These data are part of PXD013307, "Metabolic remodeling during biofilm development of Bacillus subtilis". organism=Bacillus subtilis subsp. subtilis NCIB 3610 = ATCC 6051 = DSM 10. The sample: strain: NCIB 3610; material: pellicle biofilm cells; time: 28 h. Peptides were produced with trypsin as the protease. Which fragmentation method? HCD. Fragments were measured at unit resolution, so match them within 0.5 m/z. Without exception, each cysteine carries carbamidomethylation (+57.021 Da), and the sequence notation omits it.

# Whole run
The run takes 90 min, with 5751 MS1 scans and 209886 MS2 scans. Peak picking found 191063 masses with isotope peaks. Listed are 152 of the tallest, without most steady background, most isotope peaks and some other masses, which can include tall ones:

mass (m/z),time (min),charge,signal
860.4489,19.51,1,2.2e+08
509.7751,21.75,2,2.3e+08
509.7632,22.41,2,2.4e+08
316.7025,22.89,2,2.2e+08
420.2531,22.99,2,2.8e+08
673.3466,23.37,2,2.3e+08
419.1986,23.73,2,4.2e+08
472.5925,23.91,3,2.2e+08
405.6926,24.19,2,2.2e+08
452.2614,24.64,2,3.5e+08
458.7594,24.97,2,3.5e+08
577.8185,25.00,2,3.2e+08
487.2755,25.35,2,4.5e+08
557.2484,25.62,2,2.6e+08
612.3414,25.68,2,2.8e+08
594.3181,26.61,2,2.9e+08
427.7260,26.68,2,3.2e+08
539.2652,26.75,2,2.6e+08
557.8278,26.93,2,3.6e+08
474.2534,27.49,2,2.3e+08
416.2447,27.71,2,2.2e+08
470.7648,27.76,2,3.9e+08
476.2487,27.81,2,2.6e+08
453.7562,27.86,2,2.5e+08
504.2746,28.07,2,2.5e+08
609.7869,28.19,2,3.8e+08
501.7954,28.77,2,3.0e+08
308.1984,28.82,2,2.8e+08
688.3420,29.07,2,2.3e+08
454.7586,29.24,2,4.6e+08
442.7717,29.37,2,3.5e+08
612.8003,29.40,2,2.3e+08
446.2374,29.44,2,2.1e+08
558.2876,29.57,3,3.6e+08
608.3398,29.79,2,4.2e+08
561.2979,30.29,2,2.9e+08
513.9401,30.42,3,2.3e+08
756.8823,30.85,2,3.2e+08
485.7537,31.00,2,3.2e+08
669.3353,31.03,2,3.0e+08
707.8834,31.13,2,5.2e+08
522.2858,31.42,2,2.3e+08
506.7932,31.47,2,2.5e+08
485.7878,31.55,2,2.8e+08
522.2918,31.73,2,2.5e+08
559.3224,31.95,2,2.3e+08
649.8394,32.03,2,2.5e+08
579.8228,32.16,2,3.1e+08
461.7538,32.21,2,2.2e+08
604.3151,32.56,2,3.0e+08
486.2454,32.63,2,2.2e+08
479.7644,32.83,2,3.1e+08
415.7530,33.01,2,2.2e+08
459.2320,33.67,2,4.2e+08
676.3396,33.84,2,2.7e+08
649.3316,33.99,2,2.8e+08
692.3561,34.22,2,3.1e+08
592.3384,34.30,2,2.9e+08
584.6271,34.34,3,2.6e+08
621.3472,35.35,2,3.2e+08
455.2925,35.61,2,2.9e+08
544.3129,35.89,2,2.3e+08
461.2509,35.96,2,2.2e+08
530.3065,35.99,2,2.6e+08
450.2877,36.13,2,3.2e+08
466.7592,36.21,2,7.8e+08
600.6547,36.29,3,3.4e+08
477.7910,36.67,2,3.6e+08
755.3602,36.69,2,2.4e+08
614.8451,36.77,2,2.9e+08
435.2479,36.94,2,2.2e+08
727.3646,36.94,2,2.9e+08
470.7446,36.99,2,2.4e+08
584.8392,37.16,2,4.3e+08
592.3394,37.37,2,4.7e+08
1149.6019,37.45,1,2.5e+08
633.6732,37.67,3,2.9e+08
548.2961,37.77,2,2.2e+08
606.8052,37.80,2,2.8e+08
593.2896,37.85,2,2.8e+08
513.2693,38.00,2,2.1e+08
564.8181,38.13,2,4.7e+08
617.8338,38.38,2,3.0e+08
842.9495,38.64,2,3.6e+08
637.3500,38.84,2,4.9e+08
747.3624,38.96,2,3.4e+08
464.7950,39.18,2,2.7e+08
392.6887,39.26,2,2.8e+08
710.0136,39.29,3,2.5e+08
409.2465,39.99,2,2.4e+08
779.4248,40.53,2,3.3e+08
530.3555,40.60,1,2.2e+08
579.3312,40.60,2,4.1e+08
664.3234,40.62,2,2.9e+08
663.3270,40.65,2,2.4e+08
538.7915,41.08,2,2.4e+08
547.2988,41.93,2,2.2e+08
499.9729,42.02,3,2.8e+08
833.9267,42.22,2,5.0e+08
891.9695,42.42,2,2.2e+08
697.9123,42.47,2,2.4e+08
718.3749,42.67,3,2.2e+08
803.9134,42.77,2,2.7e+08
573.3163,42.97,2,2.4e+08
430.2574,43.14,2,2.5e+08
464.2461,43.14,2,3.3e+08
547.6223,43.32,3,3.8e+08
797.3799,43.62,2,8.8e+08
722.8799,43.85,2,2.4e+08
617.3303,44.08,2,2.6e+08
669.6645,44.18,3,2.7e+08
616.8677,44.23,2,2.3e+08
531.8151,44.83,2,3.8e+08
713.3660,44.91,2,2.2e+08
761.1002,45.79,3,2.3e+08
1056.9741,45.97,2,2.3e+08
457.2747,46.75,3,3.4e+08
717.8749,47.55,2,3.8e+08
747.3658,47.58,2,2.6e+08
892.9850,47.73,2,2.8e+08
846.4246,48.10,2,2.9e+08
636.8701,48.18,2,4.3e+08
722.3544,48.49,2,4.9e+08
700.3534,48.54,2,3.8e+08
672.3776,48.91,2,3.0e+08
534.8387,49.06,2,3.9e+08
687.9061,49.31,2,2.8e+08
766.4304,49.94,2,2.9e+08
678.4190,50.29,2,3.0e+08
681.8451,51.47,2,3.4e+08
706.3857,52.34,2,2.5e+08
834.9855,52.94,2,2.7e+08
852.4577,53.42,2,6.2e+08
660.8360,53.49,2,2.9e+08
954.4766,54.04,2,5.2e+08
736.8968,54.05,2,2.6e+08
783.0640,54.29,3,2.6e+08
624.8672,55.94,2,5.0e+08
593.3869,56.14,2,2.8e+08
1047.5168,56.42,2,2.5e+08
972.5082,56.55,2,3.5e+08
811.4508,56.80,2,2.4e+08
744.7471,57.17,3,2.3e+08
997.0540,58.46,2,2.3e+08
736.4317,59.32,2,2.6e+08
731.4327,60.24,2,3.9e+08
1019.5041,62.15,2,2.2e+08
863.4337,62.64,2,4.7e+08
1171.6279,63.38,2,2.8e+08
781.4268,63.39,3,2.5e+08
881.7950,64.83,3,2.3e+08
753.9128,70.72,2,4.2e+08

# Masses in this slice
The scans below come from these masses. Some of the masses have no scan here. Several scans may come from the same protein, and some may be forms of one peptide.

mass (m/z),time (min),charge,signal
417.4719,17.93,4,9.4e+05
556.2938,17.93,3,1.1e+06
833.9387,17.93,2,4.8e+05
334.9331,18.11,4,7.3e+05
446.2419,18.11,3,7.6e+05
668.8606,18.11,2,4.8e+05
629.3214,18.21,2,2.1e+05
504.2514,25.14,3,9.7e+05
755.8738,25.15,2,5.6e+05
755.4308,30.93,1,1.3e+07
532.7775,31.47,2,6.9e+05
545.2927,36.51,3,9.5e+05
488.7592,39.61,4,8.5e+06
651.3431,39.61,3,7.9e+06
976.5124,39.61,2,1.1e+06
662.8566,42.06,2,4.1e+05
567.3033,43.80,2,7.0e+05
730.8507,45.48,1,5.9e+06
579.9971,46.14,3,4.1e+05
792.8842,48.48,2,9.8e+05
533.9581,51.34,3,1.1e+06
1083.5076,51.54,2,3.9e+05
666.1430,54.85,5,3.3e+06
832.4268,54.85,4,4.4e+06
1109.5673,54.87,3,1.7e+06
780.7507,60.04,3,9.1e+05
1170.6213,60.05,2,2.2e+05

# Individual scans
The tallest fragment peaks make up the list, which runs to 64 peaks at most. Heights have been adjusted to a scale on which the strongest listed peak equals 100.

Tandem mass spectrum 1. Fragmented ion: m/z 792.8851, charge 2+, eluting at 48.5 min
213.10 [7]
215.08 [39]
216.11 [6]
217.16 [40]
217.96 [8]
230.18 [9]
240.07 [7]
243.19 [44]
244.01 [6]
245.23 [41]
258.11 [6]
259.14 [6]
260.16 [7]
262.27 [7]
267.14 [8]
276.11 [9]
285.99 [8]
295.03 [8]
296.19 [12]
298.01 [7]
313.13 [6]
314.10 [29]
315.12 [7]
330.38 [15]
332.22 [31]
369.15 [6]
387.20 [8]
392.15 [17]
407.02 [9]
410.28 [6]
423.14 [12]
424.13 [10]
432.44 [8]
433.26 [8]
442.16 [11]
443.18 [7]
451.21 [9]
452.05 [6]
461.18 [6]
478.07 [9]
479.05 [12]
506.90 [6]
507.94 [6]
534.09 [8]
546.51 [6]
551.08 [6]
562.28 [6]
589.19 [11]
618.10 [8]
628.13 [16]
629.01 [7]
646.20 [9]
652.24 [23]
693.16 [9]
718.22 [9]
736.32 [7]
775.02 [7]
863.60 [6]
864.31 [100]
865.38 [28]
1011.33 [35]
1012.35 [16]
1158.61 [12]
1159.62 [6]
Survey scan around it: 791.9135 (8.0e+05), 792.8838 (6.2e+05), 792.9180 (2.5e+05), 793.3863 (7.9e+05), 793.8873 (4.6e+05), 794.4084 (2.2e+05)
Annotation:
mz,ion
276.11,y2 +EK
423.14,y3 +F
551.08,y4 +Q
652.24,y5 +T
864.31,y7 +PD
1011.33,y8 +F
1158.61,y9 +F
628.13,y10++ +P
736.32,y12++ +ES
243.19,b2 +IE
258.11,y2-H2O
215.08,a2
865.38,y7 iso1
1012.35,y8 iso1
1159.62,y9 iso1
Matches:
#1 IESPFFPDTQFEK (almost certain)
Source protein: DNA translocase SftA (sftA, C0SP86)

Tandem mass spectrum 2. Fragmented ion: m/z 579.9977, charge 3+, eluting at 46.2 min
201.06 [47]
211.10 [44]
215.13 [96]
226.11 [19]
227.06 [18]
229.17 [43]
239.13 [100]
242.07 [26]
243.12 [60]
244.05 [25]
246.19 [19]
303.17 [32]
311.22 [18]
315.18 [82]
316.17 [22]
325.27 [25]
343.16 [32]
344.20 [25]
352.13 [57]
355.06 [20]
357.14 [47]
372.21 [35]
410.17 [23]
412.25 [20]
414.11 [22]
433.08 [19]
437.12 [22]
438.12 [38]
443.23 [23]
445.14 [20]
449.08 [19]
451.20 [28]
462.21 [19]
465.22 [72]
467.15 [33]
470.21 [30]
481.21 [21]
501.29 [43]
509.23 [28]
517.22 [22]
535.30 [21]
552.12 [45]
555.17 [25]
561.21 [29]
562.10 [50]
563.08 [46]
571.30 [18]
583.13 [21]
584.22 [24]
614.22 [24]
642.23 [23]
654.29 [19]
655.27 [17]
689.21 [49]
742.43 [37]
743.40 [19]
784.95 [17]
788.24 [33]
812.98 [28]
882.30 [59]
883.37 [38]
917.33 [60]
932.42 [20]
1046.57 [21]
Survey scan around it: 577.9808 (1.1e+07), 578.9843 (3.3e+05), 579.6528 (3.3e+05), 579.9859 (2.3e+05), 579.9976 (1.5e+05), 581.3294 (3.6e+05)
Annotation:
mz,ion
215.13,y2 +PV
343.16,y3 +K
555.17,y5 +VI
812.98,y15++
229.17,b2 +LD
357.14,b3 +Q
470.21,b4 +L
449.08,b8++
325.27,y3-H2O
211.10,b2-H2O
201.06,a2
642.23,y6 or b12++
Matches:
#1 LDQLIDQAQASVIKPV (almost certain)
Source protein: Putative phosphohydrolase YueE (yueE, O32098)

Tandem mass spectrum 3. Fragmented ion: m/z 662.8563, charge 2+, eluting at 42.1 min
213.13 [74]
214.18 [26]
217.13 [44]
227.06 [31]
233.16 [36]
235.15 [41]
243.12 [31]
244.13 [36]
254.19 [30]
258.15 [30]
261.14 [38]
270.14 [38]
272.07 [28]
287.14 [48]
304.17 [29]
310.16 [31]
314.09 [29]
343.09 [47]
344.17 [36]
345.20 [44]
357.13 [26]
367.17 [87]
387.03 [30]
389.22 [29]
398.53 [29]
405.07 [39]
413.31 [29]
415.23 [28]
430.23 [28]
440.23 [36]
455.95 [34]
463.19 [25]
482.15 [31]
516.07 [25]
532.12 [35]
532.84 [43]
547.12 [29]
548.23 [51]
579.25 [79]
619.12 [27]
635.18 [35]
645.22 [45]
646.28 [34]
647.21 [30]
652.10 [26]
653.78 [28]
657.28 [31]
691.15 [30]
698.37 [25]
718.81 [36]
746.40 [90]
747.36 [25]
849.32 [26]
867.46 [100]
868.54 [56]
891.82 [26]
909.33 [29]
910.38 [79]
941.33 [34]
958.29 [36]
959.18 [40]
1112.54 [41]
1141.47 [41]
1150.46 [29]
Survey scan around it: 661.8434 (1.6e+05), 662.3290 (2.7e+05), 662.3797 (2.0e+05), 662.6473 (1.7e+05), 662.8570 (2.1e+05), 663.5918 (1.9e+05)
Annotation:
mz,ion
310.16,y2 +YK
367.17,y3 +G
482.15,y4 +D
579.25,y5 +P
389.22,y7++ +VV
304.17,b2 +FR
548.23,b4 +FP
746.40,b6 +VV
287.14,b2-NH3
653.78,precursor-H2O++
747.36,b6 iso1
Matches:
#1 FRFPVVPDGYK (almost certain)
Source protein: DNA translocase SftA (sftA, C0SP86)

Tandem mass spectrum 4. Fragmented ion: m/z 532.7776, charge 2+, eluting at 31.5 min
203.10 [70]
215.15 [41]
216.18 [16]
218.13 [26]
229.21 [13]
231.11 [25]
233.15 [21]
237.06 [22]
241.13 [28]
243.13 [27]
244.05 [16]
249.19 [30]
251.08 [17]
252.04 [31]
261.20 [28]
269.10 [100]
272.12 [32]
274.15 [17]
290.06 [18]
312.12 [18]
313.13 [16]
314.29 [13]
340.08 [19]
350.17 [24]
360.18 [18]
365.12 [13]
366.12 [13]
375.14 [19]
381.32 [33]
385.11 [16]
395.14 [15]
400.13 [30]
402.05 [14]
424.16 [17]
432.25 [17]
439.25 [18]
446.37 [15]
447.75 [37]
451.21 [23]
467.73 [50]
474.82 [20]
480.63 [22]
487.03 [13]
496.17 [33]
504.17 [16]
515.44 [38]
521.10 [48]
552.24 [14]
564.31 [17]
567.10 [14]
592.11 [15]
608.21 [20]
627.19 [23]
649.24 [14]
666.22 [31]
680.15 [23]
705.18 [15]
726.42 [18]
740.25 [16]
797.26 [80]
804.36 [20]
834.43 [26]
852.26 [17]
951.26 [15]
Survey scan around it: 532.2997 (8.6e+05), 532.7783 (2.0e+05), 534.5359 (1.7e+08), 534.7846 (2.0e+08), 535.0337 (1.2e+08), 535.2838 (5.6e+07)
Annotation:
mz,ion
261.20,y2 +NK
424.16,y3 +Y
521.10,y4 +P
592.11,y5 +A
834.43,y7 +EL
467.73,y8++ +V
231.11,b2 +MV
360.18,b3 +E
804.36,b7
243.13,y2-H2O
203.10,a2
Matches:
#1 MVELAPYNK (almost certain)
Source protein: DNA translocase SftA (sftA, C0SP86)

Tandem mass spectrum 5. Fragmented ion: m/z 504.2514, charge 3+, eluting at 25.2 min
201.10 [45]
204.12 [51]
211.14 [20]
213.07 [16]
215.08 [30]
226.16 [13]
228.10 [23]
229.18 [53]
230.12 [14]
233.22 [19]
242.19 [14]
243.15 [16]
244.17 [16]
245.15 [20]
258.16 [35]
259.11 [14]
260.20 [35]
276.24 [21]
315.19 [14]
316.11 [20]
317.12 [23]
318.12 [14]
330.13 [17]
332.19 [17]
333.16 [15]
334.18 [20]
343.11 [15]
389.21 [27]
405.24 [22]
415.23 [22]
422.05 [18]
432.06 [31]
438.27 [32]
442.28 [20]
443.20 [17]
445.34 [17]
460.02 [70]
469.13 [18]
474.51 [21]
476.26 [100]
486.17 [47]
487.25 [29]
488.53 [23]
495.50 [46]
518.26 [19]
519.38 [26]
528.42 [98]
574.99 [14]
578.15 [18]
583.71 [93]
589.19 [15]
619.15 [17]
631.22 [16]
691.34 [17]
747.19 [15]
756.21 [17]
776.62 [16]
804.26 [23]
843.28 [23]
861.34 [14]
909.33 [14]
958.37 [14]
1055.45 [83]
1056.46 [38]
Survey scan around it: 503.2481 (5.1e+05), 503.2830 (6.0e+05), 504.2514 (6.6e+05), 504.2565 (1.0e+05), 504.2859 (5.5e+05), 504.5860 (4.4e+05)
Annotation:
mz,ion
276.24,y2 +EK
389.21,y3 +L
518.26,y4 +E
619.15,y5 +T
756.21,y6 +H
843.28,y7 +S
422.05,y7++
958.37,y8 +D
1055.45,y9 +P
528.42,y9++
229.18,b2 +ID
211.14,b2-H2O
201.10,a2
1056.46,y9 iso1
Matches:
#1 IDVQPDSHTELEK (almost certain)
Source protein: DNA translocase SftA (sftA, C0SP86)

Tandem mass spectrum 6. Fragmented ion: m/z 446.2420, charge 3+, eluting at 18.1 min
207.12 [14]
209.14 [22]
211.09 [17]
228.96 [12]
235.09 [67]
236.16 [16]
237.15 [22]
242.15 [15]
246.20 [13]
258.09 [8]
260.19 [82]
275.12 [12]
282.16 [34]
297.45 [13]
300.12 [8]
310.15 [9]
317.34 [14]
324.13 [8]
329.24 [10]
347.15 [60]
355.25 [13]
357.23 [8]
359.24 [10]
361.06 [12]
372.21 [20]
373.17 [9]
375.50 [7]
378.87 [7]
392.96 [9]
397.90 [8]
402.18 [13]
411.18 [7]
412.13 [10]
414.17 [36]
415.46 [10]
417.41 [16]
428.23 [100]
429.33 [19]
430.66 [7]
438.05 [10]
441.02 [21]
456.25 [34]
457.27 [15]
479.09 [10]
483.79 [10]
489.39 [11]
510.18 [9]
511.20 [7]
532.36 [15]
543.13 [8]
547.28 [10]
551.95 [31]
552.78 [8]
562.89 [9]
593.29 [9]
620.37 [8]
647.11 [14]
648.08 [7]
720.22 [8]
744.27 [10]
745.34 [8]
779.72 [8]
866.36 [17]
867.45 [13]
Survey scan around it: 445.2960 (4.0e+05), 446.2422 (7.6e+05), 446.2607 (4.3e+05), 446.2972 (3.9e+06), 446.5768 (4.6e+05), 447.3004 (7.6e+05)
Annotation:
mz,ion
246.20,y2 +VK
359.24,y3 +L
456.25,y4 +P
593.29,y5 +H
866.36,y8 +SAD
551.95,y10++ +HV
620.37,y11++ +H
414.17,y11+++
235.09,b2 +PH
372.21,b3 +H
744.27,b7
207.12,a2
Matches:
#1 PHHVSADHPLVK (almost certain)
Source protein: Putative dipeptidase YtjP (ytjP, O34944)

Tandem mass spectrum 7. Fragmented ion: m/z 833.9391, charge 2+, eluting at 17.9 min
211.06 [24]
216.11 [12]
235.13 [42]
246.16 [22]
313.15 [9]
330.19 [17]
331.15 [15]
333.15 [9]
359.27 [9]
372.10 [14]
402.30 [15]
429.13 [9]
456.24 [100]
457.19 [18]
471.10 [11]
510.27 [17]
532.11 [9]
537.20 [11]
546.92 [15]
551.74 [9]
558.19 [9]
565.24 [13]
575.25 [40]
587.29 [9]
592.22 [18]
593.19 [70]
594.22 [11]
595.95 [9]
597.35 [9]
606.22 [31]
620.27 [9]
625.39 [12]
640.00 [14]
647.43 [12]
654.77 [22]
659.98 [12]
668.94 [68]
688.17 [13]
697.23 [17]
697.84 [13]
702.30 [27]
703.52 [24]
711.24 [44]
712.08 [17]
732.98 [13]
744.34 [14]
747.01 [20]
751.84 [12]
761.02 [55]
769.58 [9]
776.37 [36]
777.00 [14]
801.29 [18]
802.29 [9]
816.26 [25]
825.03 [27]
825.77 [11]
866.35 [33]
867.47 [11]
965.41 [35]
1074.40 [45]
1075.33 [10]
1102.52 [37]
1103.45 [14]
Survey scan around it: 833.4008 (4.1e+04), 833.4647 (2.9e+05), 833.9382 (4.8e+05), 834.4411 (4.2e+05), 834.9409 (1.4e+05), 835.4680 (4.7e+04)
Against scan 6, the neutral mass is about 330.16 Da heavier. Shared peaks include that scan's y2, y3, y4, y5, y8, y10++ and y11++. Shifted by that mass: that scan's b2 to 565.24 (b5 here), b3 to 702.30 (b6 here), b7 to 1074.40 (b10 here).
Annotation:
mz,ion
246.16,y2 +VK
359.27,y3 +L
456.24,y4 +P
593.19,y5 +H
866.35,y8 +SAD
965.41,y9 +V
1102.52,y10 +H
551.74,y10++
620.27,y11++ +H
668.94,y12++ +P
732.98,y13++ +K
776.37,y14++ +S
565.24,b5
702.30,b6 +H
801.29,b7 +V
1074.40,b10 +SAD
606.22,b11++ +H
711.24,b13++ +PL
761.02,b14++ +V
575.25,y5-H2O
313.15,b3-H2O
537.20,a5
825.03,precursor-H2O++
457.19,y4 iso1
594.22,y5 iso1
802.29,b7 iso1
867.47,y8 iso1
1075.33,b10 iso1
1103.45,y10 iso1
Matches:
#1 DSKPHHVSADHPLVK (almost certain)
Source protein: Putative dipeptidase YtjP (ytjP, O34944)

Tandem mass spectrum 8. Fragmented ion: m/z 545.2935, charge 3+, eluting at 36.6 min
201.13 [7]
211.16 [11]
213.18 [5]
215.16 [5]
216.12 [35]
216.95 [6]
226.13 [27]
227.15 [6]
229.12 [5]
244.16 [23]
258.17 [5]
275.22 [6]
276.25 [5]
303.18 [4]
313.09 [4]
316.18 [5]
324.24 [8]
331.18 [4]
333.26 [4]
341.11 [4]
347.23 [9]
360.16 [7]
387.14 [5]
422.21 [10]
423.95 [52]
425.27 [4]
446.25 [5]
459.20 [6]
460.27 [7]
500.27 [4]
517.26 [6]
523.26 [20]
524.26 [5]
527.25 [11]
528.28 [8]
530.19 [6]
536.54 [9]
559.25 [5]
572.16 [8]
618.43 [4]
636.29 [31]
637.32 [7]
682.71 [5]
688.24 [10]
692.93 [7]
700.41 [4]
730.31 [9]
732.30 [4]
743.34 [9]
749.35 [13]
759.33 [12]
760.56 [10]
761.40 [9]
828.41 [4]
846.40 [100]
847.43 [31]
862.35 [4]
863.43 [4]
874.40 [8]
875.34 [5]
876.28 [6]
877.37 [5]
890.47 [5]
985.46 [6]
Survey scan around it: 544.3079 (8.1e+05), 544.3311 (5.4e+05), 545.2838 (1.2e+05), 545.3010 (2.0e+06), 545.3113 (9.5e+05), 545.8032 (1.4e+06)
Annotation: nothing assigned
Matches: unknown

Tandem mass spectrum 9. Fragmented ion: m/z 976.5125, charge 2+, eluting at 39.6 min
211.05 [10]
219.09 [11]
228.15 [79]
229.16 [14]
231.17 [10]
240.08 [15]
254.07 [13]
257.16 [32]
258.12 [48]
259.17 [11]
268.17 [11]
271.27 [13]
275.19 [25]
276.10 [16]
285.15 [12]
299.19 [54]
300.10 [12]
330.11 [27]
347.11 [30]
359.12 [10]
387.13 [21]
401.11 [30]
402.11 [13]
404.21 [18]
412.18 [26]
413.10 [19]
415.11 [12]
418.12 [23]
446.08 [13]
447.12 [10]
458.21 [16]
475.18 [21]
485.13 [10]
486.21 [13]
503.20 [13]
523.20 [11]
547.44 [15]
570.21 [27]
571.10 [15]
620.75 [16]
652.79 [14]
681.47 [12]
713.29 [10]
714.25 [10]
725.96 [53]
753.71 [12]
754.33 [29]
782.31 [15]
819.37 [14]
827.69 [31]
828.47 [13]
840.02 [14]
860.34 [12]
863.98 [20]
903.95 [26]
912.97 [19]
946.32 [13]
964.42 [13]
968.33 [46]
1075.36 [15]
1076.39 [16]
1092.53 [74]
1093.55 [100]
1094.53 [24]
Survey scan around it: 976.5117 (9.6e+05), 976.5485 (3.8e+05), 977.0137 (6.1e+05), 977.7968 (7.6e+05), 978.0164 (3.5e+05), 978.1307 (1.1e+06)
Annotation:
mz,ion
275.19,y2 +QK
412.18,y3 +H
570.21,y5 +SA
782.31,y7 +PD
1092.53,y10 +PGR
827.69,y15++
228.15,b3 +AGV
299.19,b4 +A
446.08,b5 +F
503.20,b6 +G
713.29,b8 +PL
257.16,y2-H2O
258.12,y2-NH3
271.27,a4
475.18,a6
968.33,precursor-NH3++
Matches:
#1 AGVAFGPLFPGRPDSAHQK (almost certain)
Source protein: Putative dipeptidase YtjP (ytjP, O34944)

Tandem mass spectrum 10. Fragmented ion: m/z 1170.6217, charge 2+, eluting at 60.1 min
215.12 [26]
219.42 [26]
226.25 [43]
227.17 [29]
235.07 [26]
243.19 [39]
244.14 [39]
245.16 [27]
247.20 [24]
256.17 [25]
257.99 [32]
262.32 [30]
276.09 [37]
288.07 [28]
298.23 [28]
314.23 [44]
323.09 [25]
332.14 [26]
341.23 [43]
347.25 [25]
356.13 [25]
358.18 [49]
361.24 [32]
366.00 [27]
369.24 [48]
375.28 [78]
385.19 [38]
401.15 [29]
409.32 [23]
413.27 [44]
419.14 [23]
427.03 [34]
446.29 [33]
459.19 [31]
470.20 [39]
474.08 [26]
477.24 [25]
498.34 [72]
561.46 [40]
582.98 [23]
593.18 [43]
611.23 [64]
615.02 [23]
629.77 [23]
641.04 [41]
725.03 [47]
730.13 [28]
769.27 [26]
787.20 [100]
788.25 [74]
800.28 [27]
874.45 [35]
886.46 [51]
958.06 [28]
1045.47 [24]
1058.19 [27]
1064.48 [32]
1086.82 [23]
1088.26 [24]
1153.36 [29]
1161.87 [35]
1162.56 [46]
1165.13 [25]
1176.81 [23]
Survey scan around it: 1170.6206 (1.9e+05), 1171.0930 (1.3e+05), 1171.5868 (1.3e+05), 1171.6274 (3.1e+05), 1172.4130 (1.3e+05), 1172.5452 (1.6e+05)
Annotation:
mz,ion
262.32,y2 +DK
375.28,y3 +L
561.46,y5 +GE
787.20,y7 +PE
243.19,b2 +EI
314.23,b3 +A
498.34,b5 +LA
611.23,b6 +I
1045.47,y9-H2O
409.32,b4-H2O
215.12,a2
1161.87,precursor-H2O++
Matches:
#1 EIALAILLHTDSYLPEGELDK (highly likely)
Source protein: Putative phosphohydrolase YueE (yueE, O32098)

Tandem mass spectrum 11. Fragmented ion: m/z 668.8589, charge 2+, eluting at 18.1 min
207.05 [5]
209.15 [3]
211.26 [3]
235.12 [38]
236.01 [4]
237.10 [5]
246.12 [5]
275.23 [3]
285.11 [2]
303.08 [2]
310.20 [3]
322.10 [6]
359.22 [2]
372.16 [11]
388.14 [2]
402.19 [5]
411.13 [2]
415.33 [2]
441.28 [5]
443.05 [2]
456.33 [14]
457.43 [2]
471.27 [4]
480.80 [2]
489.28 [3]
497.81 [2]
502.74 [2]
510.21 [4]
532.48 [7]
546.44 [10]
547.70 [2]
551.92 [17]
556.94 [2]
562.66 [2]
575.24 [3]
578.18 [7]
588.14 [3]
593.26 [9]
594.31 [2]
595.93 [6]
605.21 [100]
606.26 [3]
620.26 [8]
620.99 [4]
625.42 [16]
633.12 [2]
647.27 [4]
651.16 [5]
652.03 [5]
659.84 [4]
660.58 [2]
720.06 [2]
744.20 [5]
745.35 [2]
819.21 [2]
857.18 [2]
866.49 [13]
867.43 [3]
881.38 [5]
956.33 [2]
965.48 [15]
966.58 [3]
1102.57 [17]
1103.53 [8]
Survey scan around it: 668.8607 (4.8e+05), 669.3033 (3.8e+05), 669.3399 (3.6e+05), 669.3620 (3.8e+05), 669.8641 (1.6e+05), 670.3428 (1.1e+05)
The same neutral mass as scan 6, in a different charge state and at about the same time. Recurring here: scan 6's b3, b7, y2, y3, y4, y5, y8 and y10++.
Annotation:
mz,ion
246.12,y2 +VK
359.22,y3 +L
456.33,y4 +P
593.26,y5 +H
866.49,y8 +SAD
965.48,y9 +V
1102.57,y10 +H
551.92,y10++
235.12,b2 +PH
372.16,b3 +H
471.27,b4 +V
744.20,b7 +SAD
881.38,b8 +H
546.44,b10++ +PL
207.05,a2
659.84,precursor-H2O++
457.43,y4 iso1
594.31,y5 iso1
745.35,b7 iso1
867.43,y8 iso1
966.58,y9 iso1
1103.53,y10 iso1
Matches:
#1 PHHVSADHPLVK (almost certain)
Source protein: Putative dipeptidase YtjP (ytjP, O34944)

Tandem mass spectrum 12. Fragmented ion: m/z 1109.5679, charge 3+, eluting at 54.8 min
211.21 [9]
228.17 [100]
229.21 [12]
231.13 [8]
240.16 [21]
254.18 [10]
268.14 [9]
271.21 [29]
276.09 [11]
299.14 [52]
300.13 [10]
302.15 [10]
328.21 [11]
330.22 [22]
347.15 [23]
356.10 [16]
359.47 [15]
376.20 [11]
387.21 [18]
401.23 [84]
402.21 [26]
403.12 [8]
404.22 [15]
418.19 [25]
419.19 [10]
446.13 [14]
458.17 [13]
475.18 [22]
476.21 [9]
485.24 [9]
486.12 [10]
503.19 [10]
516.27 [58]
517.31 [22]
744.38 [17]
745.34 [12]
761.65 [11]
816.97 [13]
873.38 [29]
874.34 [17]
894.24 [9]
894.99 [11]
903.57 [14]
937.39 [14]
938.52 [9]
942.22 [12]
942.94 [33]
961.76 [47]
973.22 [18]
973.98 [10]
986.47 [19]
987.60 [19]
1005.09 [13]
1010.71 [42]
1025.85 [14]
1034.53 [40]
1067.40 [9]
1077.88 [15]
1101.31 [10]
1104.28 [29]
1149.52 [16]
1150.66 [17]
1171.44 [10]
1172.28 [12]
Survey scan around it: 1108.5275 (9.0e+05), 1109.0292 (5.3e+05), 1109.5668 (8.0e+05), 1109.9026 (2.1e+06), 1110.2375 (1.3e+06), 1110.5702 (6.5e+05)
Compared with scan 9, this peptide measures about 1374.67 Da heavier. Recurring here: scan 9's b3, b4, b5 and b6.
Annotation:
mz,ion
401.23,y3 +LLR
516.27,y4 +D
744.38,y6 +ID
873.38,y7 +E
986.47,y8 +I
1149.52,y9 +Y
973.22,y16++
228.17,b3 +AGV
299.14,b4 +A
446.13,b5 +F
503.19,b6 +G
903.57,b18++
485.24,b6-H2O
418.19,a5
475.18,a6
402.21,y3 iso1
517.31,y4 iso1
874.34,y7 iso1
Matches:
#1 AGVAFGPLFPGRPDSAHQKDEYIEIDDLLR (highly likely)
Source protein: Putative dipeptidase YtjP (ytjP, O34944)

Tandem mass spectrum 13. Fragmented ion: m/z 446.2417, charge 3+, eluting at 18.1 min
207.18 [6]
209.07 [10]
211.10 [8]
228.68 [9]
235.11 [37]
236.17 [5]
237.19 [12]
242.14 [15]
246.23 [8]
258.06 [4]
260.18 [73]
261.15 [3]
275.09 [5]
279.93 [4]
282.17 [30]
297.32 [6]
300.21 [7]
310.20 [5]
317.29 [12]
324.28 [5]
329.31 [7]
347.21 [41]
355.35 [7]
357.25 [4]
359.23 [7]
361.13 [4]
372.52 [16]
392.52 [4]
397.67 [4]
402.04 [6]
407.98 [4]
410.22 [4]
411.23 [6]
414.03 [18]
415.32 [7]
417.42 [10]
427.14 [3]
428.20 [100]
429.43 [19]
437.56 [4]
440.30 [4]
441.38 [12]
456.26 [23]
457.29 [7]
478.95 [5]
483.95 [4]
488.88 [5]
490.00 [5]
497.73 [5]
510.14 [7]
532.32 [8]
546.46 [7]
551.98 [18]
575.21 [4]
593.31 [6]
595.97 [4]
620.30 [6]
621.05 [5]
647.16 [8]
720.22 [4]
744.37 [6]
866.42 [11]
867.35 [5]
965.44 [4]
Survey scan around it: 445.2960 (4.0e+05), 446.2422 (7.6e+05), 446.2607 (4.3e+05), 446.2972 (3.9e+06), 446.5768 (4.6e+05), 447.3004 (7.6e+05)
Same neutral mass as scan 11, in a different charge state and at about the same time. Shared peaks include scan 11's b10++, y2, y3, y4, y5, y8, y9 and y10++.
Annotation:
mz,ion
246.23,y2 +VK
359.23,y3 +L
456.26,y4 +P
228.68,y4++
593.31,y5 +H
237.19,y6+++ +D
866.42,y8 +SA
965.44,y9 +V
551.98,y10++ +H
620.30,y11++ +H
414.03,y11+++
235.11,b2 +PH
744.37,b7
372.52,b7++
441.38,b8++ +H
546.46,b10++ +PL
595.97,b11++ +V
207.18,a2
457.29,y4 iso1
867.35,y8 iso1
Matches:
#1 PHHVSADHPLVK (almost certain)
Source protein: Putative dipeptidase YtjP (ytjP, O34944)

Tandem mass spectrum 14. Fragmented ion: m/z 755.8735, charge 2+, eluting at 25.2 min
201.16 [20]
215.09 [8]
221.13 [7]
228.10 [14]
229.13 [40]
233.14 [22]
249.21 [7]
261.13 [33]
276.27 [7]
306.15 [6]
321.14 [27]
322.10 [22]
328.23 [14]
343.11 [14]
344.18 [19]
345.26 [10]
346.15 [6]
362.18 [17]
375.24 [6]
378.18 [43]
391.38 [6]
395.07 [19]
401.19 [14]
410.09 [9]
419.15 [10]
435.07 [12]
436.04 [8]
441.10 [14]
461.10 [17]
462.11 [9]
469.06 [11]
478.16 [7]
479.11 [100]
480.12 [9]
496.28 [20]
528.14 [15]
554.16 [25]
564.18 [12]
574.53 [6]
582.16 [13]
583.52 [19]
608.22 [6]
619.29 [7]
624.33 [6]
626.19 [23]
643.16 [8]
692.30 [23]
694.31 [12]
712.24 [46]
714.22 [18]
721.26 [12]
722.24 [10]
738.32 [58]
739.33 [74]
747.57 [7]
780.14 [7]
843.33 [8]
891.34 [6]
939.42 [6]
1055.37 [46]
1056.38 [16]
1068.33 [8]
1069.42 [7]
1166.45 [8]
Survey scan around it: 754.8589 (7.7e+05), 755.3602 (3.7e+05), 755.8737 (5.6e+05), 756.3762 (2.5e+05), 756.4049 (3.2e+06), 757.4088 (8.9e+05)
The same neutral mass as scan 5, at another charge and at about the same time. Recurring here: that scan's b2, y2, y5, y7 and y9.
Annotation:
mz,ion
276.27,y2 +EK
619.29,y5 +TEL
843.33,y7 +SH
1055.37,y9 +PD
229.13,b2 +ID
328.23,b3 +V
739.33,y6-NH3
1166.45,y10-NH3
201.16,a2
1056.38,y9 iso1
Matches:
#1 IDVQPDSHTELEK (almost certain)
Source protein: DNA translocase SftA (sftA, C0SP86)

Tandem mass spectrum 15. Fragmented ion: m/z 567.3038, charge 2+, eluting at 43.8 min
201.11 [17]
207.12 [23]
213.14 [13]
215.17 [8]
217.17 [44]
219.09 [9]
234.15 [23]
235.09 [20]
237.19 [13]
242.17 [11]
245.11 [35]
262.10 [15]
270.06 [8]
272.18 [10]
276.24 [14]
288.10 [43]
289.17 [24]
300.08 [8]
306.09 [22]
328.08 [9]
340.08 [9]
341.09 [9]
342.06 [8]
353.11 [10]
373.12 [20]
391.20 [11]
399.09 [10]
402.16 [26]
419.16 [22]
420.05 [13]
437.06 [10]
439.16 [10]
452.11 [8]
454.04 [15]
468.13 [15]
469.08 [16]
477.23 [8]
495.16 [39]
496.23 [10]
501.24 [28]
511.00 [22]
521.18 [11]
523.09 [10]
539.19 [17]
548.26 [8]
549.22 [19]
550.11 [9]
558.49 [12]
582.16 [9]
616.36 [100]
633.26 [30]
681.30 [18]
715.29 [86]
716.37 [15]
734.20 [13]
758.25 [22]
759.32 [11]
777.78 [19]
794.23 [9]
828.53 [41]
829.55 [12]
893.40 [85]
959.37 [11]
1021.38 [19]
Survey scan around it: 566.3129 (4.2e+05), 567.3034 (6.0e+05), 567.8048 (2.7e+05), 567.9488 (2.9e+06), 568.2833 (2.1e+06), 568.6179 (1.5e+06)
Annotation:
mz,ion
289.17,y3 +GGR
402.16,y4 +I
501.24,y5 +V
616.36,y6 +D
715.29,y7 +V
828.53,y8 +L
306.09,b3 +SSM
419.16,b4 +L
633.26,b6 +VD
288.10,b3-H2O
391.20,a4
959.37,b10 or y9
558.49,precursor-H2O++
716.37,y7 iso1
829.55,y8 iso1
Matches:
#1 SSMLVDVIGGR (almost certain)
Source protein: 2-dehydropantoate 2-reductase (panE, O34661)

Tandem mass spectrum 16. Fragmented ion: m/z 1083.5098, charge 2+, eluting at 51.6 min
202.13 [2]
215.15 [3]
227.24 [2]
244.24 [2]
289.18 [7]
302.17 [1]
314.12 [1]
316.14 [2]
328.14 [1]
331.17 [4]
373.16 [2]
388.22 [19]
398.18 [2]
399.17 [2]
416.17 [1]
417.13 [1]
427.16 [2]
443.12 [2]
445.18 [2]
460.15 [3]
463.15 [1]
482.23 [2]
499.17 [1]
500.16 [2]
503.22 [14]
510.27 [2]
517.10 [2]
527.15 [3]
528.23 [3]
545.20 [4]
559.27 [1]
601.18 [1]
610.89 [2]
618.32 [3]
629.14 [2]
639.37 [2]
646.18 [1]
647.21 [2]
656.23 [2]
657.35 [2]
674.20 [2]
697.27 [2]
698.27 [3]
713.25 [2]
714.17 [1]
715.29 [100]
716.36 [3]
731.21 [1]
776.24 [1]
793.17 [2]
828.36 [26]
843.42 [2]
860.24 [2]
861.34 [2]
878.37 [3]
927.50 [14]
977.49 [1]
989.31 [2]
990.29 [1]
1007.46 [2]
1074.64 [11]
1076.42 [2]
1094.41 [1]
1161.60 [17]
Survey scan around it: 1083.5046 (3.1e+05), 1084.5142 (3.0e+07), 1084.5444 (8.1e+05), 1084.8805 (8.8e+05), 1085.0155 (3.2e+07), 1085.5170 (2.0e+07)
Annotation: nothing assigned
Matches: unassigned

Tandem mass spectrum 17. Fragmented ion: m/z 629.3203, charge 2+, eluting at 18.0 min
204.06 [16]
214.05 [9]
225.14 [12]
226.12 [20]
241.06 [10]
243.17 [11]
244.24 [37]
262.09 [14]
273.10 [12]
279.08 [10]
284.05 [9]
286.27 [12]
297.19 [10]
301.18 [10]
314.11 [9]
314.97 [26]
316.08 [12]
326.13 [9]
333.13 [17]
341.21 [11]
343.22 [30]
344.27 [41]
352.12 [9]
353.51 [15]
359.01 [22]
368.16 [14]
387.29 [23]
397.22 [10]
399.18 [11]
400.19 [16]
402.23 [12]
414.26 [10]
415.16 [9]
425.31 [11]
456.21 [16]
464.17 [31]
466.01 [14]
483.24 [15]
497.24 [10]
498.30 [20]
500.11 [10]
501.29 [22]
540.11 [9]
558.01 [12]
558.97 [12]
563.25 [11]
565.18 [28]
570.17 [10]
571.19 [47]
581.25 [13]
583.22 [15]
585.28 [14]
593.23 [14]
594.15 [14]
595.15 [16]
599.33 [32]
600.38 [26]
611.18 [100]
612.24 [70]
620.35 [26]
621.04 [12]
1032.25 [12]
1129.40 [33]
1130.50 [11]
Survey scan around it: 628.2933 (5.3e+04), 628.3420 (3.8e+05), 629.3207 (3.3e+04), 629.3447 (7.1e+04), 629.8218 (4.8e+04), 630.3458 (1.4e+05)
Annotation:
mz,ion
262.09,y2 +DK
359.01,y3 +P
1032.25,y9
1129.40,y10 +P
565.18,y10++
226.12,b2 +KP
464.17,y8-H2O++
620.35,precursor-H2O++
1130.50,y10 iso1
Matches:
#1 KPSETLNEPDK (almost certain)
Source protein: DNA translocase SftA (sftA, C0SP86)

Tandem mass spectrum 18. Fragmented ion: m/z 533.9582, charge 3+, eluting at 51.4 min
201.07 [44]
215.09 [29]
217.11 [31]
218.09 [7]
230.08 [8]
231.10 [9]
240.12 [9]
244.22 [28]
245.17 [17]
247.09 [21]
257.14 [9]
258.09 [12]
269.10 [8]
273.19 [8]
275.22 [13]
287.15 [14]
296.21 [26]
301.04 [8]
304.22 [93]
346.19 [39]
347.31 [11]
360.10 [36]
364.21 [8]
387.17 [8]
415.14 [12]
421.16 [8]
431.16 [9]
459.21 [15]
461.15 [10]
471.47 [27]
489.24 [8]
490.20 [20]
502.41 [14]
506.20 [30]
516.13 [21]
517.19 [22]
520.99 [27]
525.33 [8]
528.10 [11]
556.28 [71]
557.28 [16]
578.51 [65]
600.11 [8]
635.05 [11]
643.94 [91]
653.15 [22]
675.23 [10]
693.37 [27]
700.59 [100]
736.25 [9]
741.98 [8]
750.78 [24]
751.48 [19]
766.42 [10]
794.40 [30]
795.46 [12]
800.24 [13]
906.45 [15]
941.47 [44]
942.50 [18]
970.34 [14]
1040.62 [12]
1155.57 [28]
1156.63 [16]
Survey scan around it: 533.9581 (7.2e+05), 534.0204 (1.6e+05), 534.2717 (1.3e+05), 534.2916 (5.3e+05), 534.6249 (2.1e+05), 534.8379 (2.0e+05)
Annotation:
mz,ion
275.22,y2 +QK
346.19,y3 +A
459.21,y4 +I
230.08,y4++
556.28,y5 +P
693.37,y6 +H
794.40,y7 +T
941.47,y8 +F
471.47,y8++
1040.62,y9 +V
520.99,y9++
1155.57,y10 +D
578.51,y10++
643.94,y11++ +M
700.59,y12++ +L
750.78,y13++ +T
201.07,b2 +VT
257.14,y2-H2O
258.09,y2-NH3
741.98,y13-H2O++
296.21,b3-H2O
528.10,precursor-H2O+++
557.28,y5 iso1
795.46,y7 iso1
942.50,y8 iso1
1156.63,y10 iso1
Matches:
#1 VTLMDVFTHPIAQK (almost certain)
Source protein: Putative phosphohydrolase YueE (yueE, O32098)

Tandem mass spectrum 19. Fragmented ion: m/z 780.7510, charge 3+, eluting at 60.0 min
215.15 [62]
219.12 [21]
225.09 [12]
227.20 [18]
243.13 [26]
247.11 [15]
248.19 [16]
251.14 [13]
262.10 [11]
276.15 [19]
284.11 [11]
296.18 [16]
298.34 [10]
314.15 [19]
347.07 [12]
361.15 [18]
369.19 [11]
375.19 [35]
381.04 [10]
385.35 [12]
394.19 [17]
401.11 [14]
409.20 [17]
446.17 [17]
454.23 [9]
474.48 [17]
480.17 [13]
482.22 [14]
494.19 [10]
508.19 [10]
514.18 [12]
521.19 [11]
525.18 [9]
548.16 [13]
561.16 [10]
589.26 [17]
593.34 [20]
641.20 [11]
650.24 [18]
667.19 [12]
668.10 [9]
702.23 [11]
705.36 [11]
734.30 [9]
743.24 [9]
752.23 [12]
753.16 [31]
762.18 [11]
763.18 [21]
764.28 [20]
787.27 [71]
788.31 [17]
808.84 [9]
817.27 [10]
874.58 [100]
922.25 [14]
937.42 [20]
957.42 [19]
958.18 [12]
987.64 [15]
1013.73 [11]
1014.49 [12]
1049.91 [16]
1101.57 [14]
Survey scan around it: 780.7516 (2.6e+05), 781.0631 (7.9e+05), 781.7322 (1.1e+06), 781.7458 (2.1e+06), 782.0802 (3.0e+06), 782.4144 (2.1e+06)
Same neutral mass as scan 10, in a different charge state and at about the same time. The peaks in common include scan 10's b2, b3, y2, y3, y5 and y7.
Annotation:
mz,ion
262.10,y2 +DK
375.19,y3 +L
561.16,y5 +GE
787.27,y7 +PE
752.23,y13++
808.84,y14++ +L
922.25,y16++ +IL
957.42,y17++ +A
1049.91,y19++ +AL
243.13,b2 +EI
314.15,b3 +A
225.09,b2-H2O
296.18,b3-H2O
409.20,b4-H2O
480.17,b5-H2O
593.34,b6-H2O
215.15,a2
788.31,y7 iso1
Matches:
#1 EIALAILLHTDSYLPEGELDK (almost certain)
Source protein: Putative phosphohydrolase YueE (yueE, O32098)

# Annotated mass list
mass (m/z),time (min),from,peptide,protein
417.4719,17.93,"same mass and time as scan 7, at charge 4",DSKPHHVSADHPLVK,ytjP
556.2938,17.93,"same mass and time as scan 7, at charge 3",DSKPHHVSADHPLVK,ytjP
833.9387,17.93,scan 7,DSKPHHVSADHPLVK,ytjP
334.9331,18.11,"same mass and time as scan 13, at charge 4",PHHVSADHPLVK,ytjP
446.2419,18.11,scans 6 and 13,PHHVSADHPLVK,ytjP
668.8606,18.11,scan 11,PHHVSADHPLVK,ytjP
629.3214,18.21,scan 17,KPSETLNEPDK,sftA
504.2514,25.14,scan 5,IDVQPDSHTELEK,sftA
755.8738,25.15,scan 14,IDVQPDSHTELEK,sftA
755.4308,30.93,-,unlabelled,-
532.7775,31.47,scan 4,MVELAPYNK,sftA
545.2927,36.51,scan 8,unlabelled,-
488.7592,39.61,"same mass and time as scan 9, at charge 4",AGVAFGPLFPGRPDSAHQK,ytjP
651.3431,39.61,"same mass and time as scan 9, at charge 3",AGVAFGPLFPGRPDSAHQK,ytjP
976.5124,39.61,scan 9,AGVAFGPLFPGRPDSAHQK,ytjP
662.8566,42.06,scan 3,FRFPVVPDGYK,sftA
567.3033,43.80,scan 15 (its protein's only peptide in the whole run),SSMLVDVIGGR,panE (rests on one peptide)
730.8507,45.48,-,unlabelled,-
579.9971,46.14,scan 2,LDQLIDQAQASVIKPV,yueE
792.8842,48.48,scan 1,IESPFFPDTQFEK,sftA
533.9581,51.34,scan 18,VTLMDVFTHPIAQK,yueE
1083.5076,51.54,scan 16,unlabelled,-
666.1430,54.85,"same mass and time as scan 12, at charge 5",AGVAFGPLFPGRPDSAHQKDEYIEIDDLLR,ytjP
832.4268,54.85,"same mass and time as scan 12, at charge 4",AGVAFGPLFPGRPDSAHQKDEYIEIDDLLR,ytjP
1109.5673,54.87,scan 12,AGVAFGPLFPGRPDSAHQKDEYIEIDDLLR,ytjP
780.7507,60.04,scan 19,EIALAILLHTDSYLPEGELDK,yueE
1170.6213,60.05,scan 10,EIALAILLHTDSYLPEGELDK,yueE

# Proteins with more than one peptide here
- Scans 1, 3, 4, 5, 14 and 17: 5 peptides of DNA translocase SftA (sftA, C0SP86). These scans cover residues 58-68, 141-151, 181-193, 395-407 and 674-682 of its 952 residues.
- Scans 2, 10, 18 and 19: 3 peptides of Putative phosphohydrolase YueE (yueE, O32098). These scans cover residues 4-17, 103-123 and 161-176 of its 176 residues.
- Scans 6, 7, 9, 11, 12 and 13: 4 peptides of Putative dipeptidase YtjP (ytjP, O34944). These scans cover residues 376-390 and 420-449 of its 463 residues.